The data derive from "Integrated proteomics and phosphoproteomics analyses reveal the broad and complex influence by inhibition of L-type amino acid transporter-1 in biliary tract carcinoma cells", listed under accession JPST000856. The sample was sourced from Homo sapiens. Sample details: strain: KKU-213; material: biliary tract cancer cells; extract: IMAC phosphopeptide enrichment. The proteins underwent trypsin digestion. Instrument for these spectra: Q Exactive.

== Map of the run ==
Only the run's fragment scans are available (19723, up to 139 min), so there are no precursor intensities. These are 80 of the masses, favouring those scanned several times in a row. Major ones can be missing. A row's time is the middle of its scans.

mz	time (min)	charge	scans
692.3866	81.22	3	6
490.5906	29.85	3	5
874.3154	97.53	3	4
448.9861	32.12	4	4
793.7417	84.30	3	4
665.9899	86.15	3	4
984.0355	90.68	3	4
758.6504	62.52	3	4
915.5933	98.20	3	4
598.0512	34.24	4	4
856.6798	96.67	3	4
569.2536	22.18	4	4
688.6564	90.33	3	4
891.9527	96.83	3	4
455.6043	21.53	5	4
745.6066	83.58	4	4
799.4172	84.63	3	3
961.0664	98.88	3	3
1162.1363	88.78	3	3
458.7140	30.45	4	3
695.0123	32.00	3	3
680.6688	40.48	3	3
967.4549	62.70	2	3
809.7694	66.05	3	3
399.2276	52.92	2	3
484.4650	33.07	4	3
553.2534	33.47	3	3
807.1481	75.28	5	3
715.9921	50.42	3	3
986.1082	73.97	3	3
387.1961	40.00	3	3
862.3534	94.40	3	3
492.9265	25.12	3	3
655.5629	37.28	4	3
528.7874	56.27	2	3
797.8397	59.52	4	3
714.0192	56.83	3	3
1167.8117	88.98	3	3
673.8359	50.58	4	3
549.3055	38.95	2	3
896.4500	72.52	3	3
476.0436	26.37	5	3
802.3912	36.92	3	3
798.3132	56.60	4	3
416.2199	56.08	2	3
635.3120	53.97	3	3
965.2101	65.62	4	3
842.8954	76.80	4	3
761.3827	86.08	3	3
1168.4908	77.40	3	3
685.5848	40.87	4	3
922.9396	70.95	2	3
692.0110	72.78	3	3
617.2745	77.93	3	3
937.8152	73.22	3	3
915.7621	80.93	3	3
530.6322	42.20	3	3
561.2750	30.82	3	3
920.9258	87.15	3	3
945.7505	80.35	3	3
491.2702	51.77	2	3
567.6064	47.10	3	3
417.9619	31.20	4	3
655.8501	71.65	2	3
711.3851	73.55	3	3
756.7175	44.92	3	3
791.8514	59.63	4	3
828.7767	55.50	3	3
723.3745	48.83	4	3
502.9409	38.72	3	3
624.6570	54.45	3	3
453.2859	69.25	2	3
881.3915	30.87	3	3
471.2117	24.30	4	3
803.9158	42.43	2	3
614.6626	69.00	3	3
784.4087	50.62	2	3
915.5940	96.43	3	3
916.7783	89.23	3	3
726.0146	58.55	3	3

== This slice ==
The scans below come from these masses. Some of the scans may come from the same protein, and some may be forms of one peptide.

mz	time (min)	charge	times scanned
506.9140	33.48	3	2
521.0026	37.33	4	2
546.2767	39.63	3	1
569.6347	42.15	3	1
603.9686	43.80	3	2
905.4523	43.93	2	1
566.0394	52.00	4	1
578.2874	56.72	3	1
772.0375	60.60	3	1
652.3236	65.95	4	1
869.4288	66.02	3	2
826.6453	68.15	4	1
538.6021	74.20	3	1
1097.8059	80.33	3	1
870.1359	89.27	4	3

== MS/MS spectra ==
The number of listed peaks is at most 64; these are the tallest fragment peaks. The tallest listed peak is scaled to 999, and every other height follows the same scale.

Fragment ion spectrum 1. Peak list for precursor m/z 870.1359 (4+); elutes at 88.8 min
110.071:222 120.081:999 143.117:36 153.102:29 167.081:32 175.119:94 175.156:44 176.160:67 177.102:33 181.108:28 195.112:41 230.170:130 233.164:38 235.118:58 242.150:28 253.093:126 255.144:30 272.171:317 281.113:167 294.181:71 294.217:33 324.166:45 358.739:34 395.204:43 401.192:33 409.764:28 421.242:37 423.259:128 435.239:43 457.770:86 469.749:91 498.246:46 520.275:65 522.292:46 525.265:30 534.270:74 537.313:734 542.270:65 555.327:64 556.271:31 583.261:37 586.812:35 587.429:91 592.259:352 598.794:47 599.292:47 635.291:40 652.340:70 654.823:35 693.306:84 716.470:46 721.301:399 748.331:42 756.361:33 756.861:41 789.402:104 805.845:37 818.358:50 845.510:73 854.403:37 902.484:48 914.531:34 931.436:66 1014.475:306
What each peak is: 175.119 = y1 +R | 272.171 = y2 +P | 635.291 = y5 +PVS(ph) | 592.259 = b3 +(tmt)-SC(cam)D | 721.301 = b4 +E | 818.358 = b5 +P | 931.436 = b6 +L | 255.144 = y2-NH3 | 537.313 = y5-H3PO4 | 652.340 = y6-H3PO4 | 789.402 = y7-H3PO4 | 395.204 = y7-H3PO4^2+ | 902.484 = y8-H3PO4 | 1014.475 = b7-H3PO4 | 693.306 = a4 | 195.112 = internal-PP | 235.118 = internal-PH | 242.150 = internal-LQ | 253.093 = internal-HD | 110.071 = imm. H | 230.170 = cleaved tag
Top hit: (tmt)-SC(cam)DEPLT(ph)PPPHS(ph)PTSMLQLIHDPVS(ph)PR
Chance of being right: 0.60
Alternatives: (tmt)-SC(cam)DEPLT(ph)PPPHSPTS(ph)MLQLIHDPVS(ph)PR - 0.10; (tmt)-SC(cam)DEPLT(ph)PPPHSPT(ph)SMLQLIHDPVS(ph)PR - 0.05

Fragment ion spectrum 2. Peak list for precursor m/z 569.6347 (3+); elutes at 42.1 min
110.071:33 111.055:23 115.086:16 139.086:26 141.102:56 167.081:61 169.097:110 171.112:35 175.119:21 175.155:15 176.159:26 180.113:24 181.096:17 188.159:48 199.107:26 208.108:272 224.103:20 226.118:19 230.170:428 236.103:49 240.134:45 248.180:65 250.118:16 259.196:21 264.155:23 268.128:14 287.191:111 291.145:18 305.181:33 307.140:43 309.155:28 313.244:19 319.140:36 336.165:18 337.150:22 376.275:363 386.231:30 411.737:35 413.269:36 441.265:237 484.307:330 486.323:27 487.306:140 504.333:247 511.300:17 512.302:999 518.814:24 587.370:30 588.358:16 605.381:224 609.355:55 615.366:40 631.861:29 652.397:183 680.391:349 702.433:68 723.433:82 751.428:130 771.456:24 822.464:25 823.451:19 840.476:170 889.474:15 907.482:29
What each peak is: 376.275 = y1 +K(tmt) | 504.333 = y2 +Q | 605.381 = y3 +T | 702.433 = y4 +P | 287.191 = b1 +(tmt)-G | 441.265 = b3 +PG | 512.302 = b4 +A | 609.355 = b5 +P | 680.391 = b6 +A | 751.428 = b7 +A | 486.323 = y2-H2O | 487.306 = y2-NH3 | 587.370 = y3-H2O | 588.358 = y3-NH3 | 771.456 = y5-H3PO4 | 386.231 = y5-H3PO4^2+ | 907.482 = b9-H3PO4 | 259.196 = a1 | 413.269 = a3 | 484.307 = a4 | 652.397 = a6 | 723.433 = a7 | 141.102 = internal-AP-CO | 169.097 = internal-AP | 171.112 = internal-PT-CO | 181.096 = internal-PT-H2O | 199.107 = internal-PT | 226.118 = internal-PGA | 240.134 = internal-APA | 230.170 = cleaved tag
Top hit: (tmt)-GPGAPAASS(ph)PTQK(tmt)
Chance of being right: 0.95

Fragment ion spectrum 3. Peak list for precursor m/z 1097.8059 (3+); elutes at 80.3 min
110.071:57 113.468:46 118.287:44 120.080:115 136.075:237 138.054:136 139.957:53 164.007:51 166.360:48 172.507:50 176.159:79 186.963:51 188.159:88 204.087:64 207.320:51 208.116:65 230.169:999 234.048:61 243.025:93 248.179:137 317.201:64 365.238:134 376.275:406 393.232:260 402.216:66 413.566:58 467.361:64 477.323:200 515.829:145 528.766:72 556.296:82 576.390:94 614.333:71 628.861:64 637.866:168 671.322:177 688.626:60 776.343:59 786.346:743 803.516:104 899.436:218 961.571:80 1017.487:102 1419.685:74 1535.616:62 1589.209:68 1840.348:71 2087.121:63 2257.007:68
What each peak is: 376.275 = y1 +K(tmt) | 477.323 = y2 +T | 576.390 = y3 +V | 803.516 = y5 +VQ | 515.829 = y7^2+ +RA | 637.866 = y9^2+ +ED | 393.232 = b1 +(tmt)-Y | 556.296 = b2 +Y | 671.322 = b3 +D | 786.346 = b4 +D | 899.436 = b5 +I | 628.861 = y9-H2O^2+ | 365.238 = a1 | 120.080 = imm. F | 136.075 = imm. Y | 230.169 = cleaved tag
Top hit: (tmt)-YYDDIYFDS(ph)DS(ph)EDEDRAVQVTK(tmt)
Chance of being right: 0.40
Alternatives: (tmt)-YYDDIY(ph)FDS(ph)DSEDEDRAVQVTK(tmt) - 0.35; (tmt)-YYDDIY(ph)FDSDS(ph)EDEDRAVQVTK(tmt) - 0.25

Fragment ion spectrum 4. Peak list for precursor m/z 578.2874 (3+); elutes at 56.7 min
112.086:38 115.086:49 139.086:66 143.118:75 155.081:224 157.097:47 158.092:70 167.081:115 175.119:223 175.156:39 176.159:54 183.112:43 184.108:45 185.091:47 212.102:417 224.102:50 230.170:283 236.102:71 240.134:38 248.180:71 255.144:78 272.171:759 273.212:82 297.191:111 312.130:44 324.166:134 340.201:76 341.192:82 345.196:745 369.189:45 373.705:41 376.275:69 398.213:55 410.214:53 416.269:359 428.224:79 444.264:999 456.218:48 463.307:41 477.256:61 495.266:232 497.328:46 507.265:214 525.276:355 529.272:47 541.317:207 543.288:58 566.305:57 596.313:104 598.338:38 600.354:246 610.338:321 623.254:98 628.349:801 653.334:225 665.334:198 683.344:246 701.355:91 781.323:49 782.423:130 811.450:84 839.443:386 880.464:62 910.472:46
What each peak is: 175.119 = y1 +R | 272.171 = y2 +P | 623.254 = y5 +PSS(ph) | 312.130 = y5^2+ | 781.323 = y7 +SA | 345.196 = b1 +(tmt)-D | 444.264 = b2 +V | 541.317 = b3 +P | 628.349 = b4 +S | 782.423 = b6 +PG | 839.443 = b7 +G | 158.092 = y1-NH3 | 255.144 = y2-NH3 | 341.192 = y3-H3PO4 | 428.224 = y4-H3PO4 | 525.276 = y5-H3PO4 | 596.313 = y6-H3PO4 | 683.344 = y7-H3PO4 | 910.472 = y10-H3PO4 | 610.338 = b4-H2O | 416.269 = a2 | 600.354 = a4 | 811.450 = a7 | 155.081 = internal-PG | 157.097 = internal-PS-CO | 167.081 = internal-PS-H2O | 185.091 = internal-PS | 212.102 = internal-PGG | 112.086 = imm. R-NH3 | 230.170 = cleaved tag
Top hit: (tmt)-DVPSPGGLSAPSS(ph)PR
Chance of being right: 0.95

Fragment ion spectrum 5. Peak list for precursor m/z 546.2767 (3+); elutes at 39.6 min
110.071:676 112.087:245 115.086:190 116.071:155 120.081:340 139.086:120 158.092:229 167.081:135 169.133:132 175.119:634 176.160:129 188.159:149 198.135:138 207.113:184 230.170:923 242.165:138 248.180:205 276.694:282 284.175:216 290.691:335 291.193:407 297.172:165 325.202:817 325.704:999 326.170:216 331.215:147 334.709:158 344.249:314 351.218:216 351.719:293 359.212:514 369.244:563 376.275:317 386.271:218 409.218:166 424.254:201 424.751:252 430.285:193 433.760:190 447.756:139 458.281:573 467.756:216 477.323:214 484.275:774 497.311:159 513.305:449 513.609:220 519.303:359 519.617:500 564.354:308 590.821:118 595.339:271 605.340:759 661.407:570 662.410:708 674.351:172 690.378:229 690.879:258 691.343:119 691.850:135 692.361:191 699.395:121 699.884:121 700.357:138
What each peak is: 175.119 = y1 +R | 409.218 = y3 +SF | 605.340 = y5 +PV | 359.212 = b1 +(tmt)-E | 458.281 = b2 +V | 595.339 = b3 +H | 158.092 = y1-NH3 | 590.821 = y10-H3PO4^2+ | 692.361 = b4-NH3 | 467.756 = b6-H3PO4^2+ | 331.215 = a1 | 430.285 = a2 | 110.071 = imm. H | 112.087 = imm. R-NH3 | 120.081 = imm. F | 230.170 = cleaved tag
Top hit: (tmt)-EVHNRS(ph)PVSFR
Chance of being right: 0.99

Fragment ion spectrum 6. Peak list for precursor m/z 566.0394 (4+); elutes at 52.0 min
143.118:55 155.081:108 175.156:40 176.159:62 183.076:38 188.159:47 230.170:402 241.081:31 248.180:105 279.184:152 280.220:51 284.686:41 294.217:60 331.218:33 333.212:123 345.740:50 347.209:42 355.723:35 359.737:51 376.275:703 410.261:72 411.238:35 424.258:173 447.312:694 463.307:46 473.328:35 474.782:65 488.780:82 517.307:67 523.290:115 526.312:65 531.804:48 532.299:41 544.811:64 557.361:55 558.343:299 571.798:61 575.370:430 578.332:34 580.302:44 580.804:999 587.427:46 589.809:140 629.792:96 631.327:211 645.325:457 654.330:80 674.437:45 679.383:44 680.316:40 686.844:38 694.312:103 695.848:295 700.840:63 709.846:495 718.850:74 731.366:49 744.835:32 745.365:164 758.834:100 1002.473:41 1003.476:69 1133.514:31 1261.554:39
What each peak is: 376.275 = y1 +K(tmt) | 447.312 = y2 +A | 575.370 = y3 +Q | 674.437 = y4 +V | 587.427 = b1 +(tmt)-K(tmt) | 294.217 = b1^2+ | 359.737 = b2^2+ +M | 424.258 = b3^2+ +E | 488.780 = b4^2+ +E | 629.792 = b6^2+ +S(ph)D | 694.312 = b7^2+ +E | 758.834 = b8^2+ +E | 557.361 = y3-H2O | 558.343 = y3-NH3 | 523.290 = b5-H3PO4^2+ | 580.804 = b6-H3PO4^2+ | 645.325 = b7-H3PO4^2+ | 709.846 = b8-H3PO4^2+ | 745.365 = b9-H3PO4^2+ | 230.170 = cleaved tag
Top hit: (tmt)-K(tmt)MEES(ph)DEEAVQAK(tmt)
Chance of being right: 0.99

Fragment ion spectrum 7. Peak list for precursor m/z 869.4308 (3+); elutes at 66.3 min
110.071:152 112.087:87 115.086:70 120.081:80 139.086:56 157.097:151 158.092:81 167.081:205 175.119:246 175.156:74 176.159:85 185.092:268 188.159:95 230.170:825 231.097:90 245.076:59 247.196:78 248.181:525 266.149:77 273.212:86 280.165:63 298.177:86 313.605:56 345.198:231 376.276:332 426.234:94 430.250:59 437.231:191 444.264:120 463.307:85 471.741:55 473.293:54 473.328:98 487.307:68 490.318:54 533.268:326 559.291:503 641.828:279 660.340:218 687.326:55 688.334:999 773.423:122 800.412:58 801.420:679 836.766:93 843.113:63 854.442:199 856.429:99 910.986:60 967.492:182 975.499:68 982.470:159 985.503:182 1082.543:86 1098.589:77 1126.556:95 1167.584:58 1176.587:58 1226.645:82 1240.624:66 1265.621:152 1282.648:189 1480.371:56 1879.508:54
What each peak is: 175.119 = y1 +R | 533.268 = y5 | 437.231 = y8^2+ +PSR | 345.198 = b1 +(tmt)-D | 444.264 = b2 +V | 559.291 = b3 +D | 688.334 = b4 +E | 801.420 = b5 +L | 985.503 = b7 +PS | 1098.589 = b8 +L | 1226.645 = b9 +Q | 158.092 = y1-NH3 | 856.429 = y8-NH3 | 471.741 = y9-H3PO4^2+ | 1282.648 = y13-H3PO4 | 641.828 = y13-H3PO4^2+ | 854.442 = y17-H3PO4^2+ | 910.986 = y18-H3PO4^2+ | 975.499 = y19-H3PO4^2+ | 1082.543 = y21-H3PO4^2+ | 967.492 = b7-H2O | 1167.584 = b21-H3PO4^2+ | 660.340 = a4 | 773.423 = a5 | 836.766 = p-H3PO4^3+ | 157.097 = internal-VG | 167.081 = internal-PS-H2O | 185.092 = internal-PS | 245.076 = internal-DE | 280.165 = internal-LPS-H2O | 298.177 = internal-LPS | 426.234 = internal-PSLQ | 112.087 = imm. R-NH3 | 230.170 = cleaved tag
Top hit: (tmt)-DVDELPSLQPSVGS(ph)PSRPSSSR
Chance of being right: 0.95

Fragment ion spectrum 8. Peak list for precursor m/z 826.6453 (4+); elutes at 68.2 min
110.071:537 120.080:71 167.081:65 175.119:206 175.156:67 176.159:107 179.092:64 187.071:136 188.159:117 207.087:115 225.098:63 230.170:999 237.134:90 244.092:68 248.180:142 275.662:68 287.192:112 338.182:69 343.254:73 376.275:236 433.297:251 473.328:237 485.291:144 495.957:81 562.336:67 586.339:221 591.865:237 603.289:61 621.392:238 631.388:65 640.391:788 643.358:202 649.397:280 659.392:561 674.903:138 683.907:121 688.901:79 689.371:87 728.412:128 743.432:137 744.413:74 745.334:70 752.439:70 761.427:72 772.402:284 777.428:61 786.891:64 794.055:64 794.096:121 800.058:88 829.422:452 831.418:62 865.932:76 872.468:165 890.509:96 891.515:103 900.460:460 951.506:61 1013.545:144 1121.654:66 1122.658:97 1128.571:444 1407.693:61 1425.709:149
What each peak is: 376.275 = y1 +K(tmt) | 433.297 = y2 +G | 562.336 = y3 +E | 659.392 = y4 +P | 287.192 = b1 +(tmt)-G | 485.291 = b3 +PT | 586.339 = b4 +T | 643.358 = b5 +G | 772.402 = b6 +E | 829.422 = b7 +G | 900.460 = b8 +A | 1013.545 = b9 +L | 1128.571 = b10 +D | 728.412 = y5-H3PO4 | 591.865 = y7-H3PO4^2+ | 640.391 = y8-H3PO4^2+ | 1425.709 = b13-H3PO4 | 831.418 = b15-H3PO4^2+ | 872.468 = a8 | 187.071 = internal-GE | 237.134 = internal-VH | 244.092 = internal-GEG | 110.071 = imm. H | 230.170 = cleaved tag
Top hit: (tmt)-GPTTGEGALDLS(ph)DVHS(ph)PPK(tmt)S(ph)PEGK(tmt)
Chance of being right: 0.95

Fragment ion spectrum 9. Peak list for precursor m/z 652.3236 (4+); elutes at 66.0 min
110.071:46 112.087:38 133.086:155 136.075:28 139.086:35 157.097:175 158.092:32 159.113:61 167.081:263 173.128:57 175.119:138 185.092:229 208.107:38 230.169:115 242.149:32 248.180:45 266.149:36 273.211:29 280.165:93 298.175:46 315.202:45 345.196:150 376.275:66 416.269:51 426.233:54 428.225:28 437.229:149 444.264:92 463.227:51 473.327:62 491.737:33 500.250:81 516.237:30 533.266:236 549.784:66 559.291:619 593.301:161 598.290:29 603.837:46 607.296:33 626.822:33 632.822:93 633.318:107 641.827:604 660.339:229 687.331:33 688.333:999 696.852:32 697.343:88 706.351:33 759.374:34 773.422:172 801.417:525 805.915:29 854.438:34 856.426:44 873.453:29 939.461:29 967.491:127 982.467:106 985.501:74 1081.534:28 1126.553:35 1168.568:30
The same neutral mass as scan 7, in a different charge state and at about the same time. Recurring here: scan 7's b2, b3, b4, b5, b7, y1, y5 and y8^2+.
What each peak is: 175.119 = y1 +R | 533.266 = y5 | 873.453 = y8 +PSR | 437.229 = y8^2+ | 345.196 = b1 +(tmt)-D | 444.264 = b2 +V | 559.291 = b3 +D | 688.333 = b4 +E | 801.417 = b5 +L | 985.501 = b7 +PS | 158.092 = y1-NH3 | 516.237 = y5-NH3 | 759.374 = y7-NH3 | 856.426 = y8-NH3 | 428.225 = y8-H2O^2+ | 500.250 = y10-H3PO4^2+ | 549.784 = y11-H3PO4^2+ | 593.301 = y12-H3PO4^2+ | 641.827 = y13-H3PO4^2+ | 805.915 = y16-H3PO4^2+ | 854.438 = y17-H3PO4^2+ | 967.491 = b7-H2O | 416.269 = a2 | 660.339 = a4 | 773.422 = a5 | 157.097 = internal-VG | 167.081 = internal-PS-H2O | 185.092 = internal-PS | 242.149 = internal-LQ | 280.165 = internal-LPS-H2O | 298.175 = internal-LPS | 426.233 = internal-PSLQ | 112.087 = imm. R-NH3 | 230.169 = cleaved tag
Top hit: (tmt)-DVDELPSLQPSVGS(ph)PSRPSSSR
Chance of being right: 0.99

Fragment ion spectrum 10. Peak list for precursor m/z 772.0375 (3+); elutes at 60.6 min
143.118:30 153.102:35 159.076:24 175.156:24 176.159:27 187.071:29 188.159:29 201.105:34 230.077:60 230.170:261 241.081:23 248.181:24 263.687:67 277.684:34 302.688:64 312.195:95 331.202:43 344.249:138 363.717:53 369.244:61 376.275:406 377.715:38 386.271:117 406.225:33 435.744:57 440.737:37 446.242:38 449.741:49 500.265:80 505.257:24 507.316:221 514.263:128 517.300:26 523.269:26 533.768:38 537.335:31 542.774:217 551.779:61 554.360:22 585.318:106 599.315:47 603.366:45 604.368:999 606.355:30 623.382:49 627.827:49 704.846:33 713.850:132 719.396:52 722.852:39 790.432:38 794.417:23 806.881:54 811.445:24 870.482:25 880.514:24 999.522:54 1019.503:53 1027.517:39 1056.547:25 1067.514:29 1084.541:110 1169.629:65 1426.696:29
What each peak is: 376.275 = y1 +K(tmt) | 507.316 = y2 +M | 604.368 = y3 +P | 302.688 = y3^2+ | 719.396 = y4 +D | 790.432 = y5 +A | 1019.503 = y8 +GGD | 386.271 = b1 +(tmt)-R | 554.360 = b3 +PA | 277.684 = b3^2+ | 722.852 = y13-H2O^2+ | 537.335 = b3-NH3 | 623.382 = b4-H3PO4 | 312.195 = b4-H3PO4^2+ | 377.715 = b5-H3PO4^2+ | 811.445 = b6-H3PO4 | 406.225 = b6-H3PO4^2+ | 449.741 = b7-H3PO4^2+ | 1027.517 = b8-H3PO4 | 514.263 = b8-H3PO4^2+ | 1084.541 = b9-H3PO4 | 542.774 = b9-H3PO4^2+ | 599.315 = b10-H3PO4^2+ | 627.827 = b11-H3PO4^2+ | 1426.696 = b13-H3PO4 | 713.850 = b13-H3PO4^2+ | 806.881 = b15-H3PO4^2+ | 159.076 = internal-EG-CO | 187.071 = internal-EG | 230.077 = internal-GGD | 230.170 = cleaved tag
Top hit: (tmt)-RPAS(ph)MGSEGLGGDADPMK(tmt)
Chance of being right: 0.99

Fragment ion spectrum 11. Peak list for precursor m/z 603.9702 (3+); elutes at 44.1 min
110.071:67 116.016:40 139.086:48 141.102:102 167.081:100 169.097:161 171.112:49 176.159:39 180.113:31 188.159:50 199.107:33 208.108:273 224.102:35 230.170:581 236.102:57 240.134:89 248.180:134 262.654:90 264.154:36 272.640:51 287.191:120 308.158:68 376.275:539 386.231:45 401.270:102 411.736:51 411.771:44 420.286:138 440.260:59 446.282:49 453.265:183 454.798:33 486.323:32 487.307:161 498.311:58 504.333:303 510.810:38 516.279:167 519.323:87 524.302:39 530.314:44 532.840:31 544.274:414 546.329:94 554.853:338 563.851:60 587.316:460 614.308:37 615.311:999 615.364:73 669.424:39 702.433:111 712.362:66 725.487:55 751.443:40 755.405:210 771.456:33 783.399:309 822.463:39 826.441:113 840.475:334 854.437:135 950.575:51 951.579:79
What each peak is: 376.275 = y1 +K(tmt) | 504.333 = y2 +Q | 702.433 = y4 +PT | 287.191 = b1 +(tmt)-G | 544.274 = b3 +PC(cam) | 615.311 = b4 +A | 712.362 = b5 +P | 783.399 = b6 +A | 854.437 = b7 +A | 486.323 = y2-H2O | 487.307 = y2-NH3 | 771.456 = y5-H3PO4 | 386.231 = y5-H3PO4^2+ | 516.279 = a3 | 587.316 = a4 | 755.405 = a6 | 826.441 = a7 | 240.134 = internal-APA | 230.170 = cleaved tag
Top hit: (tmt)-GPC(cam)APAASS(ph)PTQK(tmt)
Chance of being right: 0.95

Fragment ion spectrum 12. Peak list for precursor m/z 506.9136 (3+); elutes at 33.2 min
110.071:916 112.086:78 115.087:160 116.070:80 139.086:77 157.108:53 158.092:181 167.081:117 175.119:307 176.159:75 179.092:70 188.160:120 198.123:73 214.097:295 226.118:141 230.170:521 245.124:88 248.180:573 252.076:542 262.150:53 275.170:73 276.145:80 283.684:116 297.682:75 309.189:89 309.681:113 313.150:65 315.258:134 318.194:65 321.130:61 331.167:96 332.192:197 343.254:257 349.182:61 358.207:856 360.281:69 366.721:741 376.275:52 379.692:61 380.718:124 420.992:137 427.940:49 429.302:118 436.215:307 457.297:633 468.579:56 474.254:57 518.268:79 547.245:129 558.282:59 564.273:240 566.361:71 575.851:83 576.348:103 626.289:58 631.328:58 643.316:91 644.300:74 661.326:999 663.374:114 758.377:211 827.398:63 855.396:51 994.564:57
What each peak is: 175.119 = y1 +R | 262.150 = y2 +S | 349.182 = y3 +S | 436.215 = y4 +S | 564.273 = y5 +Q | 661.326 = y6 +P | 331.167 = y6^2+ | 758.377 = y7 +P | 379.692 = y7^2+ | 343.254 = b1 +(tmt)-L | 457.297 = b2 +N | 297.682 = b3^2+ +H | 157.108 = y1-H2O | 158.092 = y1-NH3 | 245.124 = y2-NH3 | 547.245 = y5-NH3 | 643.316 = y6-H2O | 644.300 = y6-NH3 | 827.398 = y8-H3PO4 | 576.348 = b3-H2O | 663.374 = b4-H3PO4 | 332.192 = b4-H3PO4^2+ | 380.718 = b5-H3PO4^2+ | 315.258 = a1 | 429.302 = a2 | 566.361 = a3 | 474.254 = p-H3PO4^3+ | 198.123 = internal-PQ-CO | 226.118 = internal-PQ | 313.150 = internal-PQS | 110.071 = imm. H | 112.086 = imm. R-NH3 | 230.170 = cleaved tag
Top hit: (tmt)-LNHS(ph)PPQSSSR
Chance of being right: 0.99

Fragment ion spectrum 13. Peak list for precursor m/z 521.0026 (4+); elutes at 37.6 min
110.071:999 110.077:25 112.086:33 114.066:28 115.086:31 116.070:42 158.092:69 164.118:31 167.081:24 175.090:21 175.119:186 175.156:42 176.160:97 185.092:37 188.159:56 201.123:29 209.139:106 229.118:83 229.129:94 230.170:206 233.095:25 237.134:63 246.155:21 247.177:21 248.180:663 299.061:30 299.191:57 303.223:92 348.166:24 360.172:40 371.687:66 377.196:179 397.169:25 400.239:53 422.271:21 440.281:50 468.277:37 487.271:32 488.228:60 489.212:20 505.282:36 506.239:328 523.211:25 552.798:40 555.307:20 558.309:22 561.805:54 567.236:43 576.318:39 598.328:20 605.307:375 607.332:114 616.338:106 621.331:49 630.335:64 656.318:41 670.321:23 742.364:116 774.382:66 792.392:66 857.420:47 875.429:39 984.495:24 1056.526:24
What each peak is: 175.119 = y1 +R | 246.155 = y2 +A | 377.196 = y3 +M | 506.239 = y4 +E | 605.307 = y5 +V | 742.364 = y6 +H | 371.687 = y6^2+ | 158.092 = y1-NH3 | 229.129 = y2-NH3 | 360.172 = y3-NH3 | 488.228 = y4-H2O | 489.212 = y4-NH3 | 440.281 = b2-NH3 | 201.123 = internal-VE-CO | 209.139 = internal-HV-CO | 229.118 = internal-VE | 237.134 = internal-HV | 110.071 = imm. H | 112.086 = imm. R-NH3 | 230.170 = cleaved tag
Top hit: (tmt)-ARSTSATDT(ph)HHVEMAR picked at isotope +2
Chance of being right: 0.25
Alternatives: (tmt)-ARSTS(ph)ATDTHHVEMAR picked at isotope +2 - 0.20; (tmt)-ARSTSAT(ph)DTHHVEMAR picked at isotope +2 - 0.15; (tmt)-ARS(ph)TSATDTHHVEMAR picked at isotope +2 - 0.15

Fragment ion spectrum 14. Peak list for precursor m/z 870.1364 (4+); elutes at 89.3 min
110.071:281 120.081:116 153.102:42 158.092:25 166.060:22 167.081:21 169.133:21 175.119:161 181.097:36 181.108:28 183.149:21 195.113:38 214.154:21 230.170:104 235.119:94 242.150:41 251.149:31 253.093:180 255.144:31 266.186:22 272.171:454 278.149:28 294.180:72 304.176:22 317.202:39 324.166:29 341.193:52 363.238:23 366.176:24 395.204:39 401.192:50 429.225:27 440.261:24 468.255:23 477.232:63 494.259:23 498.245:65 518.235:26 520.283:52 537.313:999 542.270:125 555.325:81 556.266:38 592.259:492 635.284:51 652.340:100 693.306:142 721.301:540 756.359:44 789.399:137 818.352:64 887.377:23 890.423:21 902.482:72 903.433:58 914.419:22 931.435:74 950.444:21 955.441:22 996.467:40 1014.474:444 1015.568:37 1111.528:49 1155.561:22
What each peak is: 175.119 = y1 +R | 272.171 = y2 +P | 635.284 = y5 +PVS(ph) | 887.377 = y7 +HD | 317.202 = b1 +(tmt)-S | 477.232 = b2 +C(cam) | 592.259 = b3 +D | 721.301 = b4 +E | 818.352 = b5 +P | 931.435 = b6 +L | 158.092 = y1-NH3 | 255.144 = y2-NH3 | 341.193 = y3-H3PO4 | 440.261 = y4-H3PO4 | 537.313 = y5-H3PO4 | 652.340 = y6-H3PO4 | 789.399 = y7-H3PO4 | 395.204 = y7-H3PO4^2+ | 902.482 = y8-H3PO4 | 1015.568 = y9-H3PO4 | 1014.474 = b7-H3PO4 | 1111.528 = b8-H3PO4 | 693.306 = a4 | 195.113 = internal-PP | 214.154 = internal-LQ-CO | 235.119 = internal-PH | 242.150 = internal-LQ | 251.149 = internal-IH | 253.093 = internal-HD | 366.176 = internal-IHD | 429.225 = internal-PPPH | 110.071 = imm. H | 230.170 = cleaved tag
Top hit: (tmt)-SC(cam)DEPLT(ph)PPPHS(ph)PTSMLQLIHDPVS(ph)PR
Chance of being right: 0.70
Alternatives: (tmt)-SC(cam)DEPLT(ph)PPPHSPTS(ph)MLQLIHDPVS(ph)PR - 0.15; (tmt)-SC(cam)DEPLT(ph)PPPHSPT(ph)SMLQLIHDPVS(ph)PR - 0.05

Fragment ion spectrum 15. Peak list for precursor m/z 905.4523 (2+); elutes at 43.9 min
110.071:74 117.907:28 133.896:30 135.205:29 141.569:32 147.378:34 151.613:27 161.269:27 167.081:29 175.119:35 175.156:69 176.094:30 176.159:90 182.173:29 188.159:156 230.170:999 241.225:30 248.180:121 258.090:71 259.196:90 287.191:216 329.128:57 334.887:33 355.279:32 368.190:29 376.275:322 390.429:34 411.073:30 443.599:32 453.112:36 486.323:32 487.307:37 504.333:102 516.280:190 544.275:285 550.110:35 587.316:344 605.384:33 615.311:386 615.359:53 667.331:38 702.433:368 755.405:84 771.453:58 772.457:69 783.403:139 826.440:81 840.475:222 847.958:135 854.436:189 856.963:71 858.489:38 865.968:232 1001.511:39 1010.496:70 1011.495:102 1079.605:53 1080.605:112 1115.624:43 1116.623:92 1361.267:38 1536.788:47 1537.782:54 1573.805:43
The same neutral mass as scan 11, at another charge and at about the same time. Shared peaks include that scan's b1, b3, b4, b6, b7, y1, y2 and y4.
What each peak is: 376.275 = y1 +K(tmt) | 504.333 = y2 +Q | 605.384 = y3 +T | 702.433 = y4 +P | 287.191 = b1 +(tmt)-G | 544.275 = b3 +PC(cam) | 615.311 = b4 +A | 783.403 = b6 +PA | 854.436 = b7 +A | 486.323 = y2-H2O | 487.307 = y2-NH3 | 771.453 = y5-H3PO4 | 858.489 = y6-H3PO4 | 1010.496 = b9-H3PO4 | 259.196 = a1 | 516.280 = a3 | 587.316 = a4 | 755.405 = a6 | 826.440 = a7 | 329.128 = internal-PC(cam)A | 230.170 = cleaved tag
Top hit: (tmt)-GPC(cam)APAASS(ph)PTQK(tmt)
Chance of being right: 0.95

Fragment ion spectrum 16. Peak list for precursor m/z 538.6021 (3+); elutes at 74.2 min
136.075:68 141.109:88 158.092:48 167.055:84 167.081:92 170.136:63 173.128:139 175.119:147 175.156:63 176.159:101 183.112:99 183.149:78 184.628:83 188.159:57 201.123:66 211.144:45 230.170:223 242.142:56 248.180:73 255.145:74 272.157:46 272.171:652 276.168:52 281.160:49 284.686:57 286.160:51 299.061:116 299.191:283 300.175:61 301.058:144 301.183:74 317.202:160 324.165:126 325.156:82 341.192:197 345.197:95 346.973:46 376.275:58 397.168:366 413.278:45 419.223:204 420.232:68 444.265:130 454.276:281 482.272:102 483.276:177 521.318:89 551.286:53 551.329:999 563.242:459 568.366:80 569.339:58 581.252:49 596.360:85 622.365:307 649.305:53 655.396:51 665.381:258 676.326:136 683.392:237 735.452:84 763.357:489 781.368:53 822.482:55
What each peak is: 175.119 = y1 +R | 272.171 = y2 +P | 649.305 = y5 +PLS(ph) | 325.156 = y5^2+ | 397.168 = b1 +(tmt)-S(ph) | 581.252 = b3 +PS | 781.368 = b5 +LS | 158.092 = y1-NH3 | 255.145 = y2-NH3 | 341.192 = y3-H3PO4 | 454.276 = y4-H3PO4 | 551.329 = y5-H3PO4 | 276.168 = y5-H3PO4^2+ | 622.365 = y6-H3PO4 | 735.452 = y7-H3PO4 | 822.482 = y8-H3PO4 | 483.276 = b3-H3PO4 | 563.242 = b3-H2O | 596.360 = b4-H3PO4 | 676.326 = b4-H2O | 683.392 = b5-H3PO4 | 763.357 = b5-H2O | 173.128 = internal-SL-CO | 183.112 = internal-SL-H2O | 183.149 = internal-PL-CO | 201.123 = internal-SL | 211.144 = internal-PL | 272.157 = internal-SLA | 230.170 = cleaved tag
Top hit: (tmt)-S(ph)PSLSLAPLS(ph)PR
Chance of being right: 0.95

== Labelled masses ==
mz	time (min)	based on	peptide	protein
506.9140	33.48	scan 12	(tmt)-LNHS(ph)PPQSSSR	RBM26
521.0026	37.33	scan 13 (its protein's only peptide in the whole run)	(tmt)-ARSTSATDT(ph)HHVEMAR picked at isotope +2 (only a guess)	BCKDK, if the peptide is right (rests on one peptide)
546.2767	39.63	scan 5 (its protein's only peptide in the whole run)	(tmt)-EVHNRS(ph)PVSFR	SIK2 (rests on one peptide)
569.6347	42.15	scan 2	(tmt)-GPGAPAASS(ph)PTQK(tmt)	CRYBG2
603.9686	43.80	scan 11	(tmt)-GPC(cam)APAASS(ph)PTQK(tmt)	CRYBG2
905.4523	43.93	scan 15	(tmt)-GPC(cam)APAASS(ph)PTQK(tmt)	CRYBG2
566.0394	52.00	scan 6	(tmt)-K(tmt)MEES(ph)DEEAVQAK(tmt)	KDM2A
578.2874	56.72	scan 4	(tmt)-DVPSPGGLSAPSS(ph)PR	CRYBG2
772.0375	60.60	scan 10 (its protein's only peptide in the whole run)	(tmt)-RPAS(ph)MGSEGLGGDADPMK(tmt)	CDC42BPG (rests on one peptide)
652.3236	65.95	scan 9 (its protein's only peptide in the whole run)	(tmt)-DVDELPSLQPSVGS(ph)PSRPSSSR	STRN (rests on one peptide)
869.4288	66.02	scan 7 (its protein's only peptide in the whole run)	(tmt)-DVDELPSLQPSVGS(ph)PSRPSSSR	STRN (rests on one peptide)
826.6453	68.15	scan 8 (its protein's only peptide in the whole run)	(tmt)-GPTTGEGALDLS(ph)DVHS(ph)PPK(tmt)S(ph)PEGK(tmt)	CEP43 (rests on one peptide)
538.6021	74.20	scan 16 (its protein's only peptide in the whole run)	(tmt)-S(ph)PSLSLAPLS(ph)PR	CNKSR1 (rests on one peptide)
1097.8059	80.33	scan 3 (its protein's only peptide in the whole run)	(tmt)-YYDDIYFDS(ph)DS(ph)EDEDRAVQVTK(tmt) (site uncertain)	EAPP (rests on one peptide)
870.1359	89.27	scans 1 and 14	(tmt)-SC(cam)DEPLT(ph)PPPHS(ph)PTSMLQLIHDPVS(ph)PR (site uncertain)	KDM2A

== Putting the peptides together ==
- Scans 2, 4, 11 and 15: 3 peptides of Beta/gamma crystallin domain-containing protein 2 (CRYBG2, Q8N1P7). These scans cover residues 429-443, 500-512 and 602-614 of its 1661 residues.
- Scans 6 and 14: 2 peptides of Lysine-specific demethylase 2A (KDM2A, Q9Y2K7). These scans cover residues 688-700 and 707-733 of its 1162 residues. Scan 1 may belong here too.